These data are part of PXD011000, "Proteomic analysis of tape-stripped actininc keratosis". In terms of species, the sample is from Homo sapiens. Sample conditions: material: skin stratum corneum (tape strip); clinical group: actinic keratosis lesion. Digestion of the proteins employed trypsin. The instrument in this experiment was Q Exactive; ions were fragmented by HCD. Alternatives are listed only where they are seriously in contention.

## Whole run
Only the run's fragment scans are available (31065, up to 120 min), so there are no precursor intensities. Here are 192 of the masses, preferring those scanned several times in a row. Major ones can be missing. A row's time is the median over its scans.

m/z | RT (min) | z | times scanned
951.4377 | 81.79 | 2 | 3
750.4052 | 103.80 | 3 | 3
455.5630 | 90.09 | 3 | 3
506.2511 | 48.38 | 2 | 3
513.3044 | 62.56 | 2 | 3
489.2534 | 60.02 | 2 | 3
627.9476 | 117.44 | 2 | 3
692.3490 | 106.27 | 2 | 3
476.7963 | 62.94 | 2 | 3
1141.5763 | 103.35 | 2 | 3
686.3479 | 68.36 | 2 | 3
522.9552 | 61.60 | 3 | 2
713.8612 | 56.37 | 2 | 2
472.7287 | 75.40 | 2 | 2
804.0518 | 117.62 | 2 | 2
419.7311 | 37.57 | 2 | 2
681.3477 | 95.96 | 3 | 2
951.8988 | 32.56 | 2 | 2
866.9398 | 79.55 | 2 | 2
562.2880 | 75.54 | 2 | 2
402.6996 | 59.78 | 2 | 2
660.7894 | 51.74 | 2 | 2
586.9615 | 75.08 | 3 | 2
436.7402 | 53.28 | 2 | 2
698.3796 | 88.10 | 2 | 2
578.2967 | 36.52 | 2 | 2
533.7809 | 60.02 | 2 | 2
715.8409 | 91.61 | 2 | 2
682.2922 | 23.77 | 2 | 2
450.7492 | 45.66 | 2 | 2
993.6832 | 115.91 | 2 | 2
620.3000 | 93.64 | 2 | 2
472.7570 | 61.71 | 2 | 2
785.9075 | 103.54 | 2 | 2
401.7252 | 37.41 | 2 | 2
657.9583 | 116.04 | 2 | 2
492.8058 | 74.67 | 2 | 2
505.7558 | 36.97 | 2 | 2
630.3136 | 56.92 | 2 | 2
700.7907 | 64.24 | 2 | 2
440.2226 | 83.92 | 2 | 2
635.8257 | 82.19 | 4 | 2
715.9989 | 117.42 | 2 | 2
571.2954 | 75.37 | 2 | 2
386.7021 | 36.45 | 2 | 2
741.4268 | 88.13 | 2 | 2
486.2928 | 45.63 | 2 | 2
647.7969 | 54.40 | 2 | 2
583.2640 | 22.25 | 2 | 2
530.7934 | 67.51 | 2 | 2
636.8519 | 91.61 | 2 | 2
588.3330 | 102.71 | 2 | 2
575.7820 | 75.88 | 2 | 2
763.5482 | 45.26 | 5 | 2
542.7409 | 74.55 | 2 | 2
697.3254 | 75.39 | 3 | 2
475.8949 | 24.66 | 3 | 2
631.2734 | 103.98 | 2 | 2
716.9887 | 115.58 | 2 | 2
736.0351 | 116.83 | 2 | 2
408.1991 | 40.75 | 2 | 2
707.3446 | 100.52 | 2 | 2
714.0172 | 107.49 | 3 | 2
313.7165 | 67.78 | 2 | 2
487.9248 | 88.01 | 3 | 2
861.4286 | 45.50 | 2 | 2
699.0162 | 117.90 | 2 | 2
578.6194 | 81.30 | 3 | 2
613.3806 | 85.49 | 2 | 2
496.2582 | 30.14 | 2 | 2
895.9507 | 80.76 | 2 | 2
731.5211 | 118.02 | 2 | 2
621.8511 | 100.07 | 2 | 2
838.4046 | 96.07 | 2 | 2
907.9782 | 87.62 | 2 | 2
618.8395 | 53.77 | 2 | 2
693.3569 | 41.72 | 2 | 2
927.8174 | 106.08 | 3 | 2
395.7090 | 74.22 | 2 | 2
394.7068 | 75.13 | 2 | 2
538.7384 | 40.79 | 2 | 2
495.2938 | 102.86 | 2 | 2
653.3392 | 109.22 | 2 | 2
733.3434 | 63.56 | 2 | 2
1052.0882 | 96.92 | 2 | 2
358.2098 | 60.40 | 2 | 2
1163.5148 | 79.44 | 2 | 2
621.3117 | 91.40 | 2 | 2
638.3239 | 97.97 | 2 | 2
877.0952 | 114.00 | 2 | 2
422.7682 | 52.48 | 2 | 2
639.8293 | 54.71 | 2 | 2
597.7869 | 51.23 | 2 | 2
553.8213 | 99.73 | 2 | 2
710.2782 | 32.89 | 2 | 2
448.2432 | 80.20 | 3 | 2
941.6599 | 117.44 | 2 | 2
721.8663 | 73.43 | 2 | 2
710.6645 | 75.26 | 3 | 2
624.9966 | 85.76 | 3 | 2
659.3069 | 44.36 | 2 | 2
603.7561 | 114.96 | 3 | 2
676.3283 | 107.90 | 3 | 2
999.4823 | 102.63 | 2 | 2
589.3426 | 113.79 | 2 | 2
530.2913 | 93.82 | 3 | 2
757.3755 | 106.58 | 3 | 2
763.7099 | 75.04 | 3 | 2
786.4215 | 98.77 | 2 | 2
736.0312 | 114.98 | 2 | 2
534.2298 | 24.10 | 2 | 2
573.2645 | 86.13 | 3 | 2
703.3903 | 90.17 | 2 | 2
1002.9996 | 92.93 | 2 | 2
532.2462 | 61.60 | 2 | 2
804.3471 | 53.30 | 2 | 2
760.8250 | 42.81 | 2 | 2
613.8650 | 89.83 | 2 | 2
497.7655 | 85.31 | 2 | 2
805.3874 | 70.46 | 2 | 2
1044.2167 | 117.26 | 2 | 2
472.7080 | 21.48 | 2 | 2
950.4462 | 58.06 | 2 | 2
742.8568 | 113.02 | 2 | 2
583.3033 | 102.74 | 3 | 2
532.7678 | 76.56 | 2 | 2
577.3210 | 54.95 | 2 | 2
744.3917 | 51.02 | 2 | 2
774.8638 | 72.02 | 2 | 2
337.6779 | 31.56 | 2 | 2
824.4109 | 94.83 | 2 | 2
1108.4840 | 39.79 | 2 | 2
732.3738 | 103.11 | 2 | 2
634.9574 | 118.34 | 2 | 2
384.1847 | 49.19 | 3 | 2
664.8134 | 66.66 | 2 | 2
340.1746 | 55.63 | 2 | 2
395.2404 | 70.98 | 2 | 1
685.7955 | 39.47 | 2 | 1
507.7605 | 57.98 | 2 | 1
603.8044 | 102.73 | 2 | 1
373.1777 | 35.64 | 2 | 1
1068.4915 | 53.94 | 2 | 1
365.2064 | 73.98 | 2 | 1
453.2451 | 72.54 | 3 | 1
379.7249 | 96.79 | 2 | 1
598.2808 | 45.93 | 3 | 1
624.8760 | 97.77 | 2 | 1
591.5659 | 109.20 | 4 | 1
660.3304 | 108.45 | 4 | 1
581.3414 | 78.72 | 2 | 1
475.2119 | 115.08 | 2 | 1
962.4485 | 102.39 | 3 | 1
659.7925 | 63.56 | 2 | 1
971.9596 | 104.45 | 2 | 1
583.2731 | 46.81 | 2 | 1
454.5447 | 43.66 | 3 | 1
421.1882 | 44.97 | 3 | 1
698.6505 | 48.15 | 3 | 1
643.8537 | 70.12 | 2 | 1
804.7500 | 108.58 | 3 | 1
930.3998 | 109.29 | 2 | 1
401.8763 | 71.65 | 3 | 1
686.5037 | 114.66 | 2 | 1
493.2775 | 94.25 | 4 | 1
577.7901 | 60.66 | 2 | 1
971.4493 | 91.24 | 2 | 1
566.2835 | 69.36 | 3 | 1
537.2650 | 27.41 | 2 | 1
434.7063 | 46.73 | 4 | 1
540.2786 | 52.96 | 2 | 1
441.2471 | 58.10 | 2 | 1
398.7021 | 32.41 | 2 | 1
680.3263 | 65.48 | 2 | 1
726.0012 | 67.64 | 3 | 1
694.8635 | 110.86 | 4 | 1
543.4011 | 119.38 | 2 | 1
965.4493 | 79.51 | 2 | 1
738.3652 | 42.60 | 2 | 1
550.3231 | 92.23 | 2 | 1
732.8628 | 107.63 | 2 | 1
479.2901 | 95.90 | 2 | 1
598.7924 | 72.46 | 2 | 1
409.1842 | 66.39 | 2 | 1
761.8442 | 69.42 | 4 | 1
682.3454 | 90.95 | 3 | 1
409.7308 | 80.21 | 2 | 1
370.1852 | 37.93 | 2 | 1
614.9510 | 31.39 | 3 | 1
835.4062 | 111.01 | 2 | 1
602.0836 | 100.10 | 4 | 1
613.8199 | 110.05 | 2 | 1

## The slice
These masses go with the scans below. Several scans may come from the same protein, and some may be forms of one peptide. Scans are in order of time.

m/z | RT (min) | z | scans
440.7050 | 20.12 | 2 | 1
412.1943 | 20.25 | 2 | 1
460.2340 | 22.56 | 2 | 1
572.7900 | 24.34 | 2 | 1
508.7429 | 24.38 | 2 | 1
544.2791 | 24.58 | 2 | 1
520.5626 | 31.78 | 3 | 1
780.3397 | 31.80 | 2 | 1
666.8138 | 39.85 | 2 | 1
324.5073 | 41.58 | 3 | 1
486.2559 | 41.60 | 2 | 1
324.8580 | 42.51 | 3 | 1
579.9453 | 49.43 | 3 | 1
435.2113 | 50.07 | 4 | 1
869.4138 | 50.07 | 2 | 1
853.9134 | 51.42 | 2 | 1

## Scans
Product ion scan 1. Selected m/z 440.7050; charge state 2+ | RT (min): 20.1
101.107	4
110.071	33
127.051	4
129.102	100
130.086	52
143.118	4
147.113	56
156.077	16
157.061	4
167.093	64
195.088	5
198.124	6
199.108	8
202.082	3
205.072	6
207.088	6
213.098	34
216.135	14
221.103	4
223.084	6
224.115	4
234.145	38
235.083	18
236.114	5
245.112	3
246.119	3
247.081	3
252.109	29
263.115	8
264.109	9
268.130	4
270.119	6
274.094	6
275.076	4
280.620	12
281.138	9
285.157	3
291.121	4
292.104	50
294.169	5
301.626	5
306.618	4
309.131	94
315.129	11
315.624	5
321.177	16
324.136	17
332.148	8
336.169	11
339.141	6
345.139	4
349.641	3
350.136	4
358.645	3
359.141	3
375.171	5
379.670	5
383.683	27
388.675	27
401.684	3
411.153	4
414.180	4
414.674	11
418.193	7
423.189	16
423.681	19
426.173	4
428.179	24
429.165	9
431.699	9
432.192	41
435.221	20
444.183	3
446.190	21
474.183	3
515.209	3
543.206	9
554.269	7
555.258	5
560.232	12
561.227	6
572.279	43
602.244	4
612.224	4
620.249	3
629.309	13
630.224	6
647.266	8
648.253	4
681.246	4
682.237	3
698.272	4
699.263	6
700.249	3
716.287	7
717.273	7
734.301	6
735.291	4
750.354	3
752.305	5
What it could be:
1. NH[Carbamidomethyl]HNSSK: 70%
2. [Carbamidomethyl]-NHHNSSK: 5%
3. something unlisted: 25%
From: Filaggrin (FLG, P20930), if the peptide is right
Assignments for the first candidate:
m/z 101.107: Imm-K
m/z 110.071: Imm-H
m/z 129.102: y(1)-H2O
m/z 130.086: y(1)-NH3
m/z 147.113: y(1)
m/z 202.082: int(NS)
m/z 216.135: y(2)-H2O
m/z 224.115: int(HN-CO)
m/z 234.145: y(2)
m/z 252.109: int(HN)
m/z 280.620: b(4)++
m/z 281.138: a(2)
m/z 291.121: b(2)-H2O
m/z 292.104: b(2)-NH3
m/z 309.131: b(2)
m/z 315.129: b(5)-H2O++
m/z 315.624: b(5)-NH3++
m/z 321.177: y(3)
m/z 324.136: b(5)++
m/z 332.148: int(H[Carbamidomethyl]H)
m/z 339.141: int(HNS)
m/z 358.645: b(6)-H2O++
m/z 359.141: b(6)-NH3++
m/z 375.171: y(6)-NH3++
m/z 383.683: y(6)++
m/z 418.193: a(3)
m/z 426.173: int(HNSS)
m/z 428.179: b(3)-H2O
m/z 429.165: b(3)-NH3
m/z 431.699: parent-H2O++
m/z 432.192: parent-NH3++
m/z 435.221: y(4)
m/z 446.190: b(3)
m/z 543.206: b(4)-NH3
m/z 554.269: y(5)-H2O
m/z 555.258: y(5)-NH3
m/z 560.232: b(4)
m/z 572.279: y(5)
m/z 647.266: b(5)
m/z 716.287: b(6)-H2O
m/z 717.273: b(6)-NH3
m/z 734.301: b(6)

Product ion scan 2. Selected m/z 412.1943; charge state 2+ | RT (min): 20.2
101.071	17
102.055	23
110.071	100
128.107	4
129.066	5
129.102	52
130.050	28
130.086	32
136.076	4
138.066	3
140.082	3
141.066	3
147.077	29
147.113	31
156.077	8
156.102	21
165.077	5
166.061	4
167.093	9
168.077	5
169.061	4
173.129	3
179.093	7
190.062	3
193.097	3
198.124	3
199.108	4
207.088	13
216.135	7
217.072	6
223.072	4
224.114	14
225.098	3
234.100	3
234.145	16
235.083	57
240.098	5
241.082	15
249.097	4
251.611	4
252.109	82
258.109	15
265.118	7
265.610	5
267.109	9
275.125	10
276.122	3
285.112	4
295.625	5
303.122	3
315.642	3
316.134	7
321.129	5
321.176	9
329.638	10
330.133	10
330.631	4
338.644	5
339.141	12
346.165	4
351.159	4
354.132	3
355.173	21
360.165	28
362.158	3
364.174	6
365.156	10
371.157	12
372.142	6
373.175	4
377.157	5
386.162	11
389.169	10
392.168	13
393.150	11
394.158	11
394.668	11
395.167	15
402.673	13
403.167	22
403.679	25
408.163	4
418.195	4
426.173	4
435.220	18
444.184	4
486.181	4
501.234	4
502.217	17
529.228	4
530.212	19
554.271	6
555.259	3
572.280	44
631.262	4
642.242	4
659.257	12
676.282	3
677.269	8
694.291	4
What it could be:
1. NHHNSSK: 99%
From: Filaggrin (FLG, P20930)
Assignments:
m/z 110.071: Imm-H
m/z 129.102: y(1)-H2O
m/z 130.086: y(1)-NH3
m/z 147.113: y(1)
m/z 216.135: y(2)-H2O
m/z 224.114: a(2)
m/z 234.100: b(2)-H2O
m/z 234.145: y(2)
m/z 235.083: b(2)-NH3
m/z 252.109: b(2)
m/z 275.125: int(HH)
m/z 295.625: b(5)++
m/z 321.176: y(3)
m/z 330.133: b(6)-H2O++
m/z 330.631: b(6)-NH3++
m/z 339.141: b(6)++
m/z 346.165: y(6)-H2O++
m/z 355.173: y(6)++
m/z 371.157: b(3)-H2O
m/z 372.142: b(3)-NH3
m/z 389.169: b(3)
m/z 403.679: parent-NH3++
m/z 418.195: y(4)-NH3
m/z 426.173: int(HNSS)
m/z 435.220: y(4)
m/z 486.181: b(4)-NH3
m/z 554.271: y(5)-H2O
m/z 572.280: y(5)
m/z 677.269: b(6)

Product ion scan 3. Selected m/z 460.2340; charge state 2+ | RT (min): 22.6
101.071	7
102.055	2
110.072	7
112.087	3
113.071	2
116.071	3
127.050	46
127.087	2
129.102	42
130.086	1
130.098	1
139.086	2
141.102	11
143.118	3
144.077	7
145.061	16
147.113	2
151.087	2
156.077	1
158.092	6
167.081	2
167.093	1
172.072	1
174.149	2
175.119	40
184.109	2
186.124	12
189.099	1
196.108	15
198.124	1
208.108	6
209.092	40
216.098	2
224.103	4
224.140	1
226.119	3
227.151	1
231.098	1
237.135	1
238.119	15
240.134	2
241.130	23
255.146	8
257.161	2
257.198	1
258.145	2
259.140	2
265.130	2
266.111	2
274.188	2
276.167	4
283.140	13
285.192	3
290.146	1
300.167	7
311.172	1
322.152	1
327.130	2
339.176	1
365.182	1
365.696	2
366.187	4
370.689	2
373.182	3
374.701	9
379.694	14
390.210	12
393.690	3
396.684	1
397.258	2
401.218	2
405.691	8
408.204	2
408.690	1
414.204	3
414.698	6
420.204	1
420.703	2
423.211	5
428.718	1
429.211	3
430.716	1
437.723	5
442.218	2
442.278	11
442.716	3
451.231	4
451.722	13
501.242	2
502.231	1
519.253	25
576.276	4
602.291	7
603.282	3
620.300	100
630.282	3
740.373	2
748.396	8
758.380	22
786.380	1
What it could be:
1. [Carbamidomethyl]-NKTENTR: 85%
2. something unlisted: 15%
From: Filaggrin (FLG, P20930)
Assignments:
m/z 102.055: Imm-E
m/z 112.087: Imm-R-NH3
m/z 144.077: a(1)
m/z 158.092: y(1)-NH3
m/z 172.072: b(1)
m/z 175.119: y(1)
m/z 259.140: y(2)-NH3
m/z 276.167: y(2)
m/z 283.140: b(2)-NH3
m/z 300.167: b(2)
m/z 365.696: y(6)-H2O++
m/z 366.187: y(6)-NH3++
m/z 373.182: b(6)++
m/z 374.701: y(6)++
m/z 390.210: y(3)
m/z 401.218: b(3)
m/z 451.231: parent-H2O++
m/z 451.722: parent-NH3++
m/z 501.242: y(4)-H2O
m/z 502.231: y(4)-NH3
m/z 519.253: y(4)
m/z 602.291: y(5)-H2O
m/z 620.300: y(5)
m/z 748.396: y(6)

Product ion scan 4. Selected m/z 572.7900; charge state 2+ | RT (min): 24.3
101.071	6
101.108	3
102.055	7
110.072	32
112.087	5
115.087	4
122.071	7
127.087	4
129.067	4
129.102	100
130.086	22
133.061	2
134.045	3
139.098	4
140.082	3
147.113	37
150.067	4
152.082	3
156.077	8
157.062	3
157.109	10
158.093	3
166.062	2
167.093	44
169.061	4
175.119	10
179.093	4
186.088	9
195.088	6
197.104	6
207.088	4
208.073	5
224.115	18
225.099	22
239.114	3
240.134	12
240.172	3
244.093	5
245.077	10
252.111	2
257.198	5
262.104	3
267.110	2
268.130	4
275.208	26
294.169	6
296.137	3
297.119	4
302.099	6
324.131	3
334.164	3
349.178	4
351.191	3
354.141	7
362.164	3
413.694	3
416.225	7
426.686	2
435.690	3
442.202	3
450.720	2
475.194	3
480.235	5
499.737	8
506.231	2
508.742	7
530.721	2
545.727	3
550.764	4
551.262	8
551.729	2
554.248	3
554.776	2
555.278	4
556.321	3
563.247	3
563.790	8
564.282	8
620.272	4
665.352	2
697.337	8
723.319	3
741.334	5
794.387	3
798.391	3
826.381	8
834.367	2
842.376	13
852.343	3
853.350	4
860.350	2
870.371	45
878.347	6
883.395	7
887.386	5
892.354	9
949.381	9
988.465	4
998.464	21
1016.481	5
What it could be:
1. RH[Carbamidomethyl]ESSSEKK: 65%
2. [Carbamidomethyl]-RHESSSEKK: 10%
3. something unlisted: 25%
From: Filaggrin (FLG, P20930), if the peptide is right
Assignments for the first candidate:
m/z 101.108: Imm-K
m/z 102.055: Imm-E
m/z 110.072: Imm-H
m/z 112.087: Imm-R-NH3
m/z 129.102: y(1)-H2O
m/z 130.086: y(1)-NH3
m/z 147.113: y(1)
m/z 244.093: int(SSS-H2O)
m/z 257.198: y(2)-H2O
m/z 262.104: int(SSS)
m/z 275.208: y(2)
m/z 334.164: b(2)-NH3
m/z 351.191: b(2)
m/z 362.164: b(6)-H2O++
m/z 426.686: b(7)-H2O++
m/z 435.690: b(7)++
m/z 480.235: b(3)
m/z 499.737: b(8)++
m/z 563.790: parent-H2O++
m/z 564.282: parent-NH3++
m/z 665.352: y(6)
m/z 723.319: b(6)-H2O
m/z 741.334: b(6)
m/z 794.387: y(7)
m/z 842.376: a(7)
m/z 853.350: b(7)-NH3
m/z 870.371: b(7)
m/z 988.465: y(8)
m/z 998.464: b(8)

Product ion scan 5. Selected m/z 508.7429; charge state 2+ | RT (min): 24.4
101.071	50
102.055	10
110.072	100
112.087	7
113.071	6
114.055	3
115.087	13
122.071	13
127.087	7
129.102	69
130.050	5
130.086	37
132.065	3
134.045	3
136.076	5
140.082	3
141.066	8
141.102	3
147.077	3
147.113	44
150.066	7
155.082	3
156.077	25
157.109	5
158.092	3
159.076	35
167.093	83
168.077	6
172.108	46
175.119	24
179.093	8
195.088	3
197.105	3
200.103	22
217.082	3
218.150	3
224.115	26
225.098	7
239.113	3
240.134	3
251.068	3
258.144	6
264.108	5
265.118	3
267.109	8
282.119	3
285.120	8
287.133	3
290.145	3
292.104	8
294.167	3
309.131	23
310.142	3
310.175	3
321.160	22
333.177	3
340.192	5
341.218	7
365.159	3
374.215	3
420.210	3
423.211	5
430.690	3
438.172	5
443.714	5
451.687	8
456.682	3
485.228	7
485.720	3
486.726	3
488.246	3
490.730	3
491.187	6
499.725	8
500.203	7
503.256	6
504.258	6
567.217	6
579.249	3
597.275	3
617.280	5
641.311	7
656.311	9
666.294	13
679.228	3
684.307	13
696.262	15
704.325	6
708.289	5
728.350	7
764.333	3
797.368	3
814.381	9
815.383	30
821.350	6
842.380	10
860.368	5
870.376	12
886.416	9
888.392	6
What it could be:
1. RHESSSE[Carbamidomethyl]K: 90%
From: Filaggrin (FLG, P20930)
Assignments:
m/z 102.055: Imm-E
m/z 110.072: Imm-H
m/z 112.087: Imm-R-NH3
m/z 129.102: y(1)-H2O
m/z 130.086: y(1)-NH3
m/z 147.113: y(1)
m/z 294.167: b(2)
m/z 333.177: y(2)
m/z 420.210: y(3)
m/z 423.211: b(3)
m/z 430.690: y(7)++
m/z 597.275: b(5)
m/z 656.311: a(6)
m/z 666.294: b(6)-H2O
m/z 684.307: b(6)
m/z 842.380: a(7)
m/z 860.368: y(7)
m/z 870.376: b(7)

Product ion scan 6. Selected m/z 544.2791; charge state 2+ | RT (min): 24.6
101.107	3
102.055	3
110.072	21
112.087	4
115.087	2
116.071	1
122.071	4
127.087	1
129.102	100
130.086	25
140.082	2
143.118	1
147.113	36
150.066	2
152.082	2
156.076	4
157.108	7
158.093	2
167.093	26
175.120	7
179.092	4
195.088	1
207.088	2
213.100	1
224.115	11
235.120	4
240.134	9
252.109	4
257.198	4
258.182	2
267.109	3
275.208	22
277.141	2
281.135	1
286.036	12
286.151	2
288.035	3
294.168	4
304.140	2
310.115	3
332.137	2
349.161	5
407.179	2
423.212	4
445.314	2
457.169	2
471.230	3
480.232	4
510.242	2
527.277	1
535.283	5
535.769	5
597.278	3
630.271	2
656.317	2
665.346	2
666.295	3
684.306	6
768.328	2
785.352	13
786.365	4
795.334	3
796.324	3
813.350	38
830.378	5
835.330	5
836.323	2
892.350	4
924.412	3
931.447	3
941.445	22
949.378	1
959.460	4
Relative to scan 5, this peptide measures about 71.07 Da heavier. The peaks in common include scan 5's b(2), b(3), b(5), b(6) and y(1). Shifted by that mass: scan 5's b(7) to 941.445 (b(8) here), y(7) to 931.447 (y(8) here).
What it could be:
1. RHESSSEKK: 99%
From: Filaggrin (FLG, P20930)
Assignments:
m/z 101.107: Imm-K
m/z 102.055: Imm-E
m/z 110.072: Imm-H
m/z 112.087: Imm-R-NH3
m/z 129.102: y(1)-H2O
m/z 130.086: y(1)-NH3
m/z 147.113: y(1)
m/z 257.198: y(2)-H2O
m/z 258.182: y(2)-NH3
m/z 267.109: int(HE)
m/z 275.208: y(2)
m/z 277.141: b(2)-NH3
m/z 294.168: b(2)
m/z 407.179: b(7)++
m/z 423.212: b(3)
m/z 471.230: b(8)++
m/z 510.242: b(4)
m/z 535.769: parent-NH3++
m/z 597.278: b(5)
m/z 656.317: a(6)
m/z 665.346: y(6)
m/z 666.295: b(6)-H2O
m/z 684.306: b(6)
m/z 785.352: a(7)
m/z 795.334: b(7)-H2O
m/z 796.324: b(7)-NH3
m/z 813.350: b(7)
m/z 924.412: b(8)-NH3
m/z 931.447: y(8)
m/z 941.445: b(8)

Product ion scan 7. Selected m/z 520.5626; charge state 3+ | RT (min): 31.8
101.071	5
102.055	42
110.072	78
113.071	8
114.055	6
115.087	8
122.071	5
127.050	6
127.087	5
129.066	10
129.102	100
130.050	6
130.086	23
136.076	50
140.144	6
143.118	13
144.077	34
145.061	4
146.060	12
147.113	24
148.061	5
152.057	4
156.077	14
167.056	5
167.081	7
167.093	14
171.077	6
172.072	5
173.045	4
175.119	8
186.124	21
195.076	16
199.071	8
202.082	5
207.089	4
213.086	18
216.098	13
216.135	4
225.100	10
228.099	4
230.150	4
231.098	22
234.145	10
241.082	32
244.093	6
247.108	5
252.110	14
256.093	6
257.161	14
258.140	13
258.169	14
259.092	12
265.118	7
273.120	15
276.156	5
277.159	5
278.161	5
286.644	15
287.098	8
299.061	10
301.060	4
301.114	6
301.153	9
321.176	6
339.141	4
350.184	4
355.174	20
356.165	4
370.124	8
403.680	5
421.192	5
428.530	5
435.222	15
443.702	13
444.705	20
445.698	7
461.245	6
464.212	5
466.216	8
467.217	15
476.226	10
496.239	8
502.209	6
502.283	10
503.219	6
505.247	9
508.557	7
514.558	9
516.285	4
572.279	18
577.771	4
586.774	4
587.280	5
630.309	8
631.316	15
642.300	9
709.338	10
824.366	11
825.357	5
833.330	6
Relative to scan 2, this peptide measures about 736.29 Da heavier. Shared peaks include scan 2's y(1), y(2), y(3), y(4), y(5) and y(6)++.
What it could be:
1. EEEYGKN[Deamidated]HHNSSK: 99%
From: Filaggrin (FLG, P20930)
Assignments:
m/z 102.055: a(1)
m/z 110.072: Imm-H
m/z 129.102: y(1)-H2O
m/z 130.086: y(1)-NH3
m/z 136.076: Imm-Y
m/z 147.113: y(1)
m/z 216.135: y(2)-H2O
m/z 231.098: a(2)
m/z 234.145: y(2)
m/z 241.082: b(2)-H2O
m/z 259.092: b(2)
m/z 286.644: y(5)++
m/z 301.153: int(GKN[Deamidated])
m/z 321.176: y(3)
m/z 339.141: int(HNS)
m/z 355.174: y(6)++
m/z 370.124: b(3)-H2O
m/z 403.680: y(7)-H2O++
m/z 435.222: y(4)
m/z 464.212: int(YGKN[Deamidated])
m/z 496.239: y(9)-H2O++
m/z 505.247: y(9)++
m/z 514.558: parent-H2O+++
m/z 572.279: y(5)
m/z 577.771: y(10)-H2O++
m/z 586.774: y(10)++
m/z 587.280: y(10)++ 13C
m/z 642.300: y(11)-H2O++
m/z 709.338: y(6)
m/z 824.366: y(7)
m/z 833.330: b(7)-H2O

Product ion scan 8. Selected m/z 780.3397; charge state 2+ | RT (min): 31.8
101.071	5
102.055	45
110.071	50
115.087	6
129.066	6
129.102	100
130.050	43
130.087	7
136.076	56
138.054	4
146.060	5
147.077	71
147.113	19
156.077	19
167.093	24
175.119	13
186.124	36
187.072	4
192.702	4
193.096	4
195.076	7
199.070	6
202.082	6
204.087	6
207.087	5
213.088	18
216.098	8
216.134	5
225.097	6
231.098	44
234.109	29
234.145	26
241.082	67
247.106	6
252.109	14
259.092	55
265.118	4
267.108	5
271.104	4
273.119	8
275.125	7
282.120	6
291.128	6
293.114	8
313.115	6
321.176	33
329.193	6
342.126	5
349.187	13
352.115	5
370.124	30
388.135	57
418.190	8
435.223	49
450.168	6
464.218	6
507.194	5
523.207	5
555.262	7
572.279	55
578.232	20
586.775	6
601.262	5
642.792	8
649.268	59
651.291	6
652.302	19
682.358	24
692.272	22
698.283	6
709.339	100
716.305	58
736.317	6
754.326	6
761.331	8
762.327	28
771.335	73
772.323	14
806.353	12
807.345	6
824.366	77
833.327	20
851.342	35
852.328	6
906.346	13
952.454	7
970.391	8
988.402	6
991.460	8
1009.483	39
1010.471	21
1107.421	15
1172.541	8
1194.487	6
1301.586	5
Same neutral mass as scan 7, at another charge and at about the same time. Shared peaks include that scan's y(1), y(2), y(3), y(4), y(5), y(6), y(7) and y(10)++.
What it could be:
1. EEEYGKN[Deamidated]HHNSSK: 99%
From: Filaggrin (FLG, P20930)
Assignments:
m/z 102.055: a(1)
m/z 110.071: Imm-H
m/z 129.102: y(1)-H2O
m/z 130.087: y(1)-NH3
m/z 136.076: Imm-Y
m/z 147.113: y(1)
m/z 186.124: int(GK)
m/z 202.082: int(NS)
m/z 216.134: y(2)-H2O
m/z 231.098: a(2)
m/z 234.145: y(2)
m/z 241.082: b(2)-H2O
m/z 252.109: int(HN)
m/z 259.092: b(2)
m/z 265.118: int(EY-CO)
m/z 275.125: int(HH)
m/z 293.114: int(EY)
m/z 321.176: y(3)
m/z 349.187: int(YGK)
m/z 370.124: b(3)-H2O
m/z 388.135: b(3)
m/z 418.190: y(4)-NH3
m/z 435.223: y(4)
m/z 464.218: int(YGKN[Deamidated])
m/z 572.279: y(5)
m/z 586.775: y(10)++
m/z 651.291: y(11)++
m/z 698.283: b(12)-H2O++
m/z 709.339: y(6)
m/z 736.317: b(6)
m/z 771.335: parent-H2O++
m/z 806.353: y(7)-H2O
m/z 807.345: y(7)-NH3
m/z 824.366: y(7)
m/z 833.327: b(7)-H2O
m/z 851.342: b(7)
m/z 952.454: y(8)
m/z 970.391: b(8)-H2O
m/z 988.402: b(8)
m/z 1009.483: y(9)
m/z 1172.541: y(10)
m/z 1301.586: y(11)

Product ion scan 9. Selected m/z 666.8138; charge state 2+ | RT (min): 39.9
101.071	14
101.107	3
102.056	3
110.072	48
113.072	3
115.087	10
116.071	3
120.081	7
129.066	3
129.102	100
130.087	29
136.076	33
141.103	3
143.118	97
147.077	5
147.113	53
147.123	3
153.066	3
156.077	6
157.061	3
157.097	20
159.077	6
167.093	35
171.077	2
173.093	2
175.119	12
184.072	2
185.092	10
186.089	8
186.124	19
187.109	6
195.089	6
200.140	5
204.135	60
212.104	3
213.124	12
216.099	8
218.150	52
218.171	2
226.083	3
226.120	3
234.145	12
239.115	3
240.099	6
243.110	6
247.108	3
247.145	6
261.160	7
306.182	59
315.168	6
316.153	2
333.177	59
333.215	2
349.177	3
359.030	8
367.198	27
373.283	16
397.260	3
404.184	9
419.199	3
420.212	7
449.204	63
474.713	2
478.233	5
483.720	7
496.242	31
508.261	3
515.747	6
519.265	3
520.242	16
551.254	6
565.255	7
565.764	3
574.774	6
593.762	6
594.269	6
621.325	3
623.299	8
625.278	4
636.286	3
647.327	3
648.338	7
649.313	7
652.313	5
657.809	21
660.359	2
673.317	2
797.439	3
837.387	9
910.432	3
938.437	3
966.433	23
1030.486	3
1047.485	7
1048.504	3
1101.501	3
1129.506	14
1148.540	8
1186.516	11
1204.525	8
What it could be:
1. SPTHREEEYGK: 99%
From: Filaggrin (FLG, P20930)
Assignments:
m/z 101.107: Imm-K
m/z 102.056: Imm-E
m/z 110.072: Imm-H
m/z 129.102: y(1)-H2O
m/z 130.087: y(1)-NH3
m/z 136.076: Imm-Y
m/z 147.113: y(1)
m/z 157.097: a(2)
m/z 185.092: b(2)
m/z 186.124: y(2)-H2O
m/z 187.109: y(2)-NH3
m/z 204.135: y(2)
m/z 367.198: y(3)
m/z 419.199: b(7)++
m/z 474.713: b(8)-H2O++
m/z 478.233: y(4)-H2O
m/z 483.720: b(8)++
m/z 496.242: y(4)
m/z 565.255: b(9)++
m/z 565.764: y(9)-H2O++
m/z 574.774: y(9)++
m/z 593.762: b(10)++
m/z 594.269: b(10)++ 13C
m/z 623.299: y(10)++
m/z 625.278: y(5)
m/z 657.809: parent-H2O++
m/z 837.387: b(7)
m/z 910.432: y(7)
m/z 938.437: a(8)
m/z 966.433: b(8)
m/z 1047.485: y(8)
m/z 1101.501: a(9)
m/z 1129.506: b(9)
m/z 1148.540: y(9)
m/z 1186.516: b(10)

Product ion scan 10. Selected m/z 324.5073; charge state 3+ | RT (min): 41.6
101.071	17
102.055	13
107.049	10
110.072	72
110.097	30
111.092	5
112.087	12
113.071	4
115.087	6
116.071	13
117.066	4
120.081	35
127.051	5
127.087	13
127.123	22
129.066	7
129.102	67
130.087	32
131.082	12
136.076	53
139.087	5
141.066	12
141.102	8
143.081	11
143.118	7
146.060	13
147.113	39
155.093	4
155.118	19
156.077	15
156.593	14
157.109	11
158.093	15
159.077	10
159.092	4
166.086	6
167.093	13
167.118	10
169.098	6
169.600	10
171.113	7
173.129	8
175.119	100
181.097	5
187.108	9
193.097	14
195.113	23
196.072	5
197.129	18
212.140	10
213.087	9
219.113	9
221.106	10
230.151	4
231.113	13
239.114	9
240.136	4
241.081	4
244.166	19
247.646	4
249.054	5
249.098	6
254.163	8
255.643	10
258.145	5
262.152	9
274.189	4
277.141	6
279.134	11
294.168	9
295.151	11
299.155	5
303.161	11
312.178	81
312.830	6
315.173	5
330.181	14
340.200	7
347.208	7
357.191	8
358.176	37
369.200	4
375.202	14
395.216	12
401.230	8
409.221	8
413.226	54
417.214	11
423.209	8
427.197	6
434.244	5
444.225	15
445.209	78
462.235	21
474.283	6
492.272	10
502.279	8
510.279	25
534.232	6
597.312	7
What it could be:
1. [Delta:H(2)C(2)]-KGYSPTHR: 70%
2. something unlisted: 30%
From: Filaggrin (FLG, P20930), if the peptide is right
Assignments:
m/z 110.072: Imm-H
m/z 112.087: Imm-R-NH3
m/z 127.123: a(1)
m/z 136.076: Imm-Y
m/z 155.118: b(1)
m/z 156.593: y(2)++
m/z 157.109: y(1)-H2O
m/z 158.093: y(1)-NH3
m/z 175.119: y(1)
m/z 195.113: b(2)-NH3
m/z 212.140: b(2)
m/z 239.114: int(TH)
m/z 255.643: y(4)++
m/z 294.168: y(2)-H2O
m/z 295.151: y(2)-NH3
m/z 299.155: y(5)++
m/z 312.178: y(2)
m/z 347.208: a(3)
m/z 357.191: b(3)-H2O
m/z 358.176: b(3)-NH3
m/z 375.202: b(3)
m/z 395.216: y(3)-H2O
m/z 413.226: y(3)
m/z 434.244: a(4)
m/z 444.225: b(4)-H2O
m/z 445.209: b(4)-NH3
m/z 462.235: b(4)
m/z 492.272: y(4)-H2O
m/z 510.279: y(4)
m/z 597.312: y(5)

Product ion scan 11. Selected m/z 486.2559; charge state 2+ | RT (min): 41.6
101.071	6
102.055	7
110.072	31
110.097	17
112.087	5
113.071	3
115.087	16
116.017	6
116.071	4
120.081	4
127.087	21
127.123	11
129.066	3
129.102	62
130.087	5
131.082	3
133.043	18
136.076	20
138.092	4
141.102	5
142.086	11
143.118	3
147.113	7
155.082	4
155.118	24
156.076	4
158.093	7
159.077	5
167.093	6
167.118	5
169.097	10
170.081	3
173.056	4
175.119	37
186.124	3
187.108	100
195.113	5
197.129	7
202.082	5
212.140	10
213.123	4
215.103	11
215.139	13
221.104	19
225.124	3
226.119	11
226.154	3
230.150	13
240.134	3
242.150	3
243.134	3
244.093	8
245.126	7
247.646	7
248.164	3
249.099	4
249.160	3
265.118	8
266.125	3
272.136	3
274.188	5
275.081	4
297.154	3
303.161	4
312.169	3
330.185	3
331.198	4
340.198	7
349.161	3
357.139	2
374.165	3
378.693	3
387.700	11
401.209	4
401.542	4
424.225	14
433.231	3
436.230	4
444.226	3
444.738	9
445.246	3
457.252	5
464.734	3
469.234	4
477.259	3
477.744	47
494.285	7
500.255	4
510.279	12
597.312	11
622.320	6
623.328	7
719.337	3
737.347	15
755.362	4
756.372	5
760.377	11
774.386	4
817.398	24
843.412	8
What it could be:
1. [Delta:H(2)C(2)]-KGYSPTHR: 65%
2. something unlisted: 35%
From: Filaggrin (FLG, P20930), if the peptide is right
Assignments:
m/z 110.072: Imm-H
m/z 112.087: Imm-R-NH3
m/z 127.123: a(1)
m/z 136.076: Imm-Y
m/z 155.118: b(1)
m/z 158.093: y(1)-NH3
m/z 175.119: y(1)
m/z 195.113: b(2)-NH3
m/z 212.140: b(2)
m/z 444.226: b(4)-H2O
m/z 477.744: parent-NH3++
m/z 510.279: y(4)
m/z 597.312: y(5)
m/z 760.377: y(6)
m/z 817.398: y(7)

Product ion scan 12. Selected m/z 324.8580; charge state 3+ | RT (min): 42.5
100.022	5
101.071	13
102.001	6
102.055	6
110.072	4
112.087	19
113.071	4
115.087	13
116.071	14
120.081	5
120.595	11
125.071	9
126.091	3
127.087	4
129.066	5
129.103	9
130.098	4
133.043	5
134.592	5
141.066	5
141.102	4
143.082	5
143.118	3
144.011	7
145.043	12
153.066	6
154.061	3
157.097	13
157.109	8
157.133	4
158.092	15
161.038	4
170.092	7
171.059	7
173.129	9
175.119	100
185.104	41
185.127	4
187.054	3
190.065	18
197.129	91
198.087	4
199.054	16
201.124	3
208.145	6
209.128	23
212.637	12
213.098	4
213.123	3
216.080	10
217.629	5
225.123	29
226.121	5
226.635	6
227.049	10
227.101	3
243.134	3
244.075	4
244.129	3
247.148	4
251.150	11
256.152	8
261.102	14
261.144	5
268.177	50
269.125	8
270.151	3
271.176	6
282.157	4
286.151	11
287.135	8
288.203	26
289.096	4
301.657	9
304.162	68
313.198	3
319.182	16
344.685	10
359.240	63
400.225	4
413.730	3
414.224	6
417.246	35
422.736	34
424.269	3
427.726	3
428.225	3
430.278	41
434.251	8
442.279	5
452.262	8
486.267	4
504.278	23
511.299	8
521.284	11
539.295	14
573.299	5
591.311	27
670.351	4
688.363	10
What it could be:
1. KRPSSLER: 99%
From: Filaggrin (FLG, P20930)
Assignments:
m/z 102.055: Imm-E
m/z 112.087: Imm-R-NH3
m/z 134.592: b(2)-NH3++
m/z 157.109: y(1)-H2O
m/z 158.092: y(1)-NH3
m/z 175.119: y(1)
m/z 209.128: y(3)++
m/z 226.635: b(4)-NH3++
m/z 244.129: y(4)-NH3++
m/z 268.177: b(2)-NH3
m/z 270.151: b(5)-NH3++
m/z 286.151: y(2)-H2O
m/z 287.135: y(2)-NH3
m/z 304.162: y(2)
m/z 319.182: parent-NH3+++
m/z 344.685: y(6)++
m/z 413.730: y(7)-H2O++
m/z 414.224: y(7)-NH3++
m/z 417.246: y(3)
m/z 422.736: y(7)++
m/z 428.225: int(RPSS)
m/z 452.262: b(4)-NH3
m/z 486.267: y(4)-H2O
m/z 504.278: y(4)
m/z 539.295: b(5)-NH3
m/z 573.299: y(5)-H2O
m/z 591.311: y(5)
m/z 670.351: y(6)-H2O
m/z 688.363: y(6)

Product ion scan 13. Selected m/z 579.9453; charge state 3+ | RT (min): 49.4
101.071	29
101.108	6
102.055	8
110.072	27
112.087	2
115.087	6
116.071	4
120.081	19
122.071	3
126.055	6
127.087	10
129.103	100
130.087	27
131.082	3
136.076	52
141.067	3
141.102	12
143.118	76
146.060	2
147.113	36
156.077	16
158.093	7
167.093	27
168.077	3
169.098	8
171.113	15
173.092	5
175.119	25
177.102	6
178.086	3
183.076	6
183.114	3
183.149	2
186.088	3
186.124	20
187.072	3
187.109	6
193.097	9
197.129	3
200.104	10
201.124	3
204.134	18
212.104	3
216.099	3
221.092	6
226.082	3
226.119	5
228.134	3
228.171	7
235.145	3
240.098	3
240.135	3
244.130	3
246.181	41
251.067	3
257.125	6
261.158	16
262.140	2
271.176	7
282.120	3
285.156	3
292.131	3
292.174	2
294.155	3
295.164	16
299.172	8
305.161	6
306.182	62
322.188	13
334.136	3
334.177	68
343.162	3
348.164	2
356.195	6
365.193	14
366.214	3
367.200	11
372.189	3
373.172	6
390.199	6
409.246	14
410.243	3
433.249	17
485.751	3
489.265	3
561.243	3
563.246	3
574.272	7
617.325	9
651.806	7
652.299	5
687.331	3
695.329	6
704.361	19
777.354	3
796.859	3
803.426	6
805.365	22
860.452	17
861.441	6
What it could be:
1. KGYSPTH[Carbamidomethyl]REEEYGK: 40%
2. KGYSPTHRE[Carbamidomethyl]EEYGK: 10%
3. KGYSPTHREE[Carbamidomethyl]EYGK: 10%
4. KGYSPTHREEE[Carbamidomethyl]YGK: 10%
5. something unlisted: 30%
From: Filaggrin (FLG, P20930), if the peptide is right
Assignments for the first candidate:
m/z 101.108: a(1)
m/z 102.055: Imm-E
m/z 110.072: Imm-H
m/z 112.087: Imm-R-NH3
m/z 129.103: y(1)-H2O
m/z 130.087: y(1)-NH3
m/z 136.076: Imm-Y
m/z 147.113: y(1)
m/z 169.098: b(2)-NH3
m/z 186.124: b(2)
m/z 187.109: y(2)-NH3
m/z 204.134: y(2)
m/z 367.200: y(3)
m/z 574.272: parent-NH3+++
m/z 651.806: y(10)++
m/z 695.329: y(11)++
m/z 796.859: y(13)-NH3++
m/z 805.365: y(13)++

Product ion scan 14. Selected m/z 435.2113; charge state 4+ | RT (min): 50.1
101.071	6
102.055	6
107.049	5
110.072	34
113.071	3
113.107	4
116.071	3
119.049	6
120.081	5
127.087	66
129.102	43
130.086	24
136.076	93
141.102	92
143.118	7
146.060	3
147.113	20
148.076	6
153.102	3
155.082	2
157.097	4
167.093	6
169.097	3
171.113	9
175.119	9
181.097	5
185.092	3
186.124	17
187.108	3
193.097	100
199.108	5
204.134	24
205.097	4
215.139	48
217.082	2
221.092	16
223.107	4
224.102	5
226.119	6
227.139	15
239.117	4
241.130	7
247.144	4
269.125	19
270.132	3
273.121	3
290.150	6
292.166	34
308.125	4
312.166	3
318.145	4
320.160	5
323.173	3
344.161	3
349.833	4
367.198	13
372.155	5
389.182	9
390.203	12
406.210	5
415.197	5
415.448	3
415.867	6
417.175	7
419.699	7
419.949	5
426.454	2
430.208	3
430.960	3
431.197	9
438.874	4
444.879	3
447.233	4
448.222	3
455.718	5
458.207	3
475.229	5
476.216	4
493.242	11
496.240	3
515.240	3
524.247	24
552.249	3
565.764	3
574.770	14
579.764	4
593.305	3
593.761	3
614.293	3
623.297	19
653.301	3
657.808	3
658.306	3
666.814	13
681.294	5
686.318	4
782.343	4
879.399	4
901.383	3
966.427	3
Against scan 9, the neutral mass is about 405.20 Da heavier. Recurring here: scan 9's y(1), y(2), y(3), y(4), y(9)++ and y(10)++. Shifted by that mass, divided by the ion's charge: that scan's b(8)++ to 686.318 (b(11)++ here).
What it could be:
1. [Carbamidomethyl]-KGYSPTHREEEYGK: 70%
2. something unlisted: 30%
From: Filaggrin (FLG, P20930), if the peptide is right
Assignments:
m/z 102.055: Imm-E
m/z 110.072: Imm-H
m/z 113.071: b(2)-H2O++
m/z 129.102: y(1)-H2O
m/z 130.086: y(1)-NH3
m/z 136.076: Imm-Y
m/z 147.113: y(1)
m/z 186.124: b(1)
m/z 187.108: y(2)-NH3
m/z 204.134: y(2)
m/z 226.119: b(2)-NH3
m/z 308.125: int(GYS)
m/z 349.833: y(8)+++
m/z 367.198: y(3)
m/z 389.182: b(3)-NH3
m/z 406.210: b(3)
m/z 415.197: int(REE)
m/z 415.867: y(10)+++
m/z 444.879: y(11)+++
m/z 455.718: y(7)++
m/z 475.229: b(4)-H2O
m/z 476.216: b(4)-NH3
m/z 493.242: b(4)
m/z 496.240: y(4)
m/z 515.240: y(8)-H2O++
m/z 524.247: y(8)++
m/z 552.249: int(HREE)
m/z 565.764: y(9)-H2O++
m/z 574.770: y(9)++
m/z 614.293: y(10)-H2O++
m/z 623.297: y(10)++
m/z 657.808: y(11)-H2O++
m/z 658.306: y(11)-NH3++
m/z 666.814: y(11)++
m/z 686.318: b(11)++

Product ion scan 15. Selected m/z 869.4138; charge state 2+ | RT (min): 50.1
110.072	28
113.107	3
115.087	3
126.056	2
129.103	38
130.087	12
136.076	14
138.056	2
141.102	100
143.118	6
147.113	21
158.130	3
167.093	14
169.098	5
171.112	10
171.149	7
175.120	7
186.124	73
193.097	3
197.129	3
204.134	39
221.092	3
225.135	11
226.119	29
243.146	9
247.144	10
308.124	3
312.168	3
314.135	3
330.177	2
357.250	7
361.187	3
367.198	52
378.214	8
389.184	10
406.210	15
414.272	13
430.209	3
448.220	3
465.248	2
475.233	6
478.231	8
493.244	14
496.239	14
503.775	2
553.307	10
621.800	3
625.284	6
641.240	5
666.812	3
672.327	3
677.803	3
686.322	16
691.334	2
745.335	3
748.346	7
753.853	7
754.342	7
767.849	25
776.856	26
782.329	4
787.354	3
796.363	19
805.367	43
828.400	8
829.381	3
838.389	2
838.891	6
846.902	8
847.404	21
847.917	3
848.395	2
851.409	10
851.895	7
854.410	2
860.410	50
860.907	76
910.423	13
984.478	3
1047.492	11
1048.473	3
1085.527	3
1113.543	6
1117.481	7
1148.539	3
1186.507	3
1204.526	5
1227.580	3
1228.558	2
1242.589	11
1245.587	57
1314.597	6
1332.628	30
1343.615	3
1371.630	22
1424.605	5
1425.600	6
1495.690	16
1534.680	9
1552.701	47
Compared with scan 9, this peptide measures about 405.20 Da heavier. Recurring here: that scan's y(1), y(2), y(3), y(4), y(5), y(7), y(8) and y(9). Moved by the same mass, divided by the ion's charge: that scan's b(7) to 1242.589 (b(10) here), b(7)++ to 621.800 (b(10)++ here), b(8) to 1371.630 (b(11) here), b(8)++ to 686.322 (b(11)++ here), b(9) to 1534.680 (b(12) here).
What it could be:
1. [Carbamidomethyl]-KGYSPTHREEEYGK: 90%
From: Filaggrin (FLG, P20930)
Assignments:
m/z 110.072: Imm-H
m/z 129.103: y(1)-H2O
m/z 130.087: y(1)-NH3
m/z 136.076: Imm-Y
m/z 147.113: y(1)
m/z 158.130: a(1)
m/z 186.124: b(1)
m/z 193.097: int(GY-CO)
m/z 204.134: y(2)
m/z 221.092: int(GY)
m/z 225.135: b(2)-H2O
m/z 226.119: b(2)-NH3
m/z 243.146: b(2)
m/z 308.124: int(GYS)
m/z 367.198: y(3)
m/z 378.214: a(3)
m/z 389.184: b(3)-NH3
m/z 406.210: b(3)
m/z 465.248: a(4)
m/z 475.233: b(4)-H2O
m/z 478.231: y(4)-H2O
m/z 493.244: b(4)
m/z 496.239: y(4)
m/z 621.800: b(10)++
m/z 625.284: y(5)
m/z 666.812: y(11)++
m/z 677.803: b(11)-NH3++
m/z 686.322: b(11)++
m/z 691.334: b(6)
m/z 748.346: y(12)++
m/z 767.849: b(12)++
m/z 776.856: y(13)++
m/z 787.354: b(13)-H2O++
m/z 796.363: b(13)++
m/z 828.400: b(7)
m/z 860.410: parent-H2O++
m/z 860.907: parent-NH3++
m/z 910.423: y(7)
m/z 1047.492: y(8)
m/z 1113.543: b(9)
m/z 1148.539: y(9)
m/z 1227.580: y(10)-H2O
m/z 1228.558: y(10)-NH3
m/z 1242.589: b(10)
m/z 1245.587: y(10)
m/z 1314.597: y(11)-H2O
m/z 1332.628: y(11)
m/z 1371.630: b(11)
m/z 1495.690: y(12)
m/z 1534.680: b(12)
m/z 1552.701: y(13)

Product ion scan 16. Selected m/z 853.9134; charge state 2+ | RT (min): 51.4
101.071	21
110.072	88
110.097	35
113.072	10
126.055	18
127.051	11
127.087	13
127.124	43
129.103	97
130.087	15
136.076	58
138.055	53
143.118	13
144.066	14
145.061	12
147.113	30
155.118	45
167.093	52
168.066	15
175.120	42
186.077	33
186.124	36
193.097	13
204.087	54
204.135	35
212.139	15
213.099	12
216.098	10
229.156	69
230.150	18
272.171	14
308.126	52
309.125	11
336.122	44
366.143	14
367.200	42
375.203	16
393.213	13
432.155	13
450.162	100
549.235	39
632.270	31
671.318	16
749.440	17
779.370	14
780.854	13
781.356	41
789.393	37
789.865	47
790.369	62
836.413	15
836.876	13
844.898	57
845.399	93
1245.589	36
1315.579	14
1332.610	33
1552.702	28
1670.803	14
Compared with scan 15, this peptide measures about 31.00 Da lighter. Recurring here: that scan's y(1), y(2), y(3), y(10), y(11) and y(13). Shifted by that mass, divided by the ion's charge: scan 15's b(1) to 155.118, b(2) to 212.139, b(3) to 375.203, b(13)++ to 780.854.
What it could be:
1. [Delta:H(2)C(2)]-KGYSPTHREEEYGK: 80%
2. something unlisted: 20%
From: Filaggrin (FLG, P20930), if the peptide is right
Assignments:
m/z 110.072: Imm-H
m/z 127.124: a(1)
m/z 129.103: y(1)-H2O
m/z 130.087: y(1)-NH3
m/z 136.076: Imm-Y
m/z 147.113: y(1)
m/z 155.118: b(1)
m/z 186.124: y(2)-H2O
m/z 204.135: y(2)
m/z 212.139: b(2)
m/z 308.126: int(GYS)
m/z 367.200: y(3)
m/z 375.203: b(3)
m/z 780.854: b(13)++
m/z 844.898: parent-H2O++
m/z 845.399: parent-NH3++
m/z 1245.589: y(10)
m/z 1315.579: y(11)-NH3
m/z 1332.610: y(11)
m/z 1552.702: y(13)

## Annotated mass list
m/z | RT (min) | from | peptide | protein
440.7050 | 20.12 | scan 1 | NH[Carbamidomethyl]HNSSK (uncertain) | FLG, if the peptide is right
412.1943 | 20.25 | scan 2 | NHHNSSK | FLG
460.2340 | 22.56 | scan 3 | [Carbamidomethyl]-NKTENTR | FLG
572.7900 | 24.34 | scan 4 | RH[Carbamidomethyl]ESSSEKK (uncertain) | FLG, if the peptide is right
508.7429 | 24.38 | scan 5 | RHESSSE[Carbamidomethyl]K | FLG
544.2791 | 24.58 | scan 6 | RHESSSEKK | FLG
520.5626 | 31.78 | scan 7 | EEEYGKN[Deamidated]HHNSSK | FLG
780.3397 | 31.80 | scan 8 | EEEYGKN[Deamidated]HHNSSK | FLG
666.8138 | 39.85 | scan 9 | SPTHREEEYGK | FLG
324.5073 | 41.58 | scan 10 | [Delta:H(2)C(2)]-KGYSPTHR (uncertain) | FLG, if the peptide is right
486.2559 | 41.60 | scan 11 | [Delta:H(2)C(2)]-KGYSPTHR (uncertain) | FLG, if the peptide is right
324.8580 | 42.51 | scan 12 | KRPSSLER | FLG
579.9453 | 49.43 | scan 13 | KGYSPTH[Carbamidomethyl]REEEYGK (only a guess) | FLG, if the peptide is right
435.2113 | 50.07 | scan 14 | [Carbamidomethyl]-KGYSPTHREEEYGK (uncertain) | FLG, if the peptide is right
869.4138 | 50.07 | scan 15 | [Carbamidomethyl]-KGYSPTHREEEYGK | FLG
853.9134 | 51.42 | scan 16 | [Delta:H(2)C(2)]-KGYSPTHREEEYGK (uncertain) | FLG, if the peptide is right

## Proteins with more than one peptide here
- Scans 2, 3, 5, 6, 7, 8, 9, 12 and 15: 8 peptides of Filaggrin (FLG, P20930). These scans cover residues 123-130, 151-159, 162-182 and 186-192 of its 4061 residues. Scans 1, 4, 10, 11, 13, 14 and 16 may belong here too.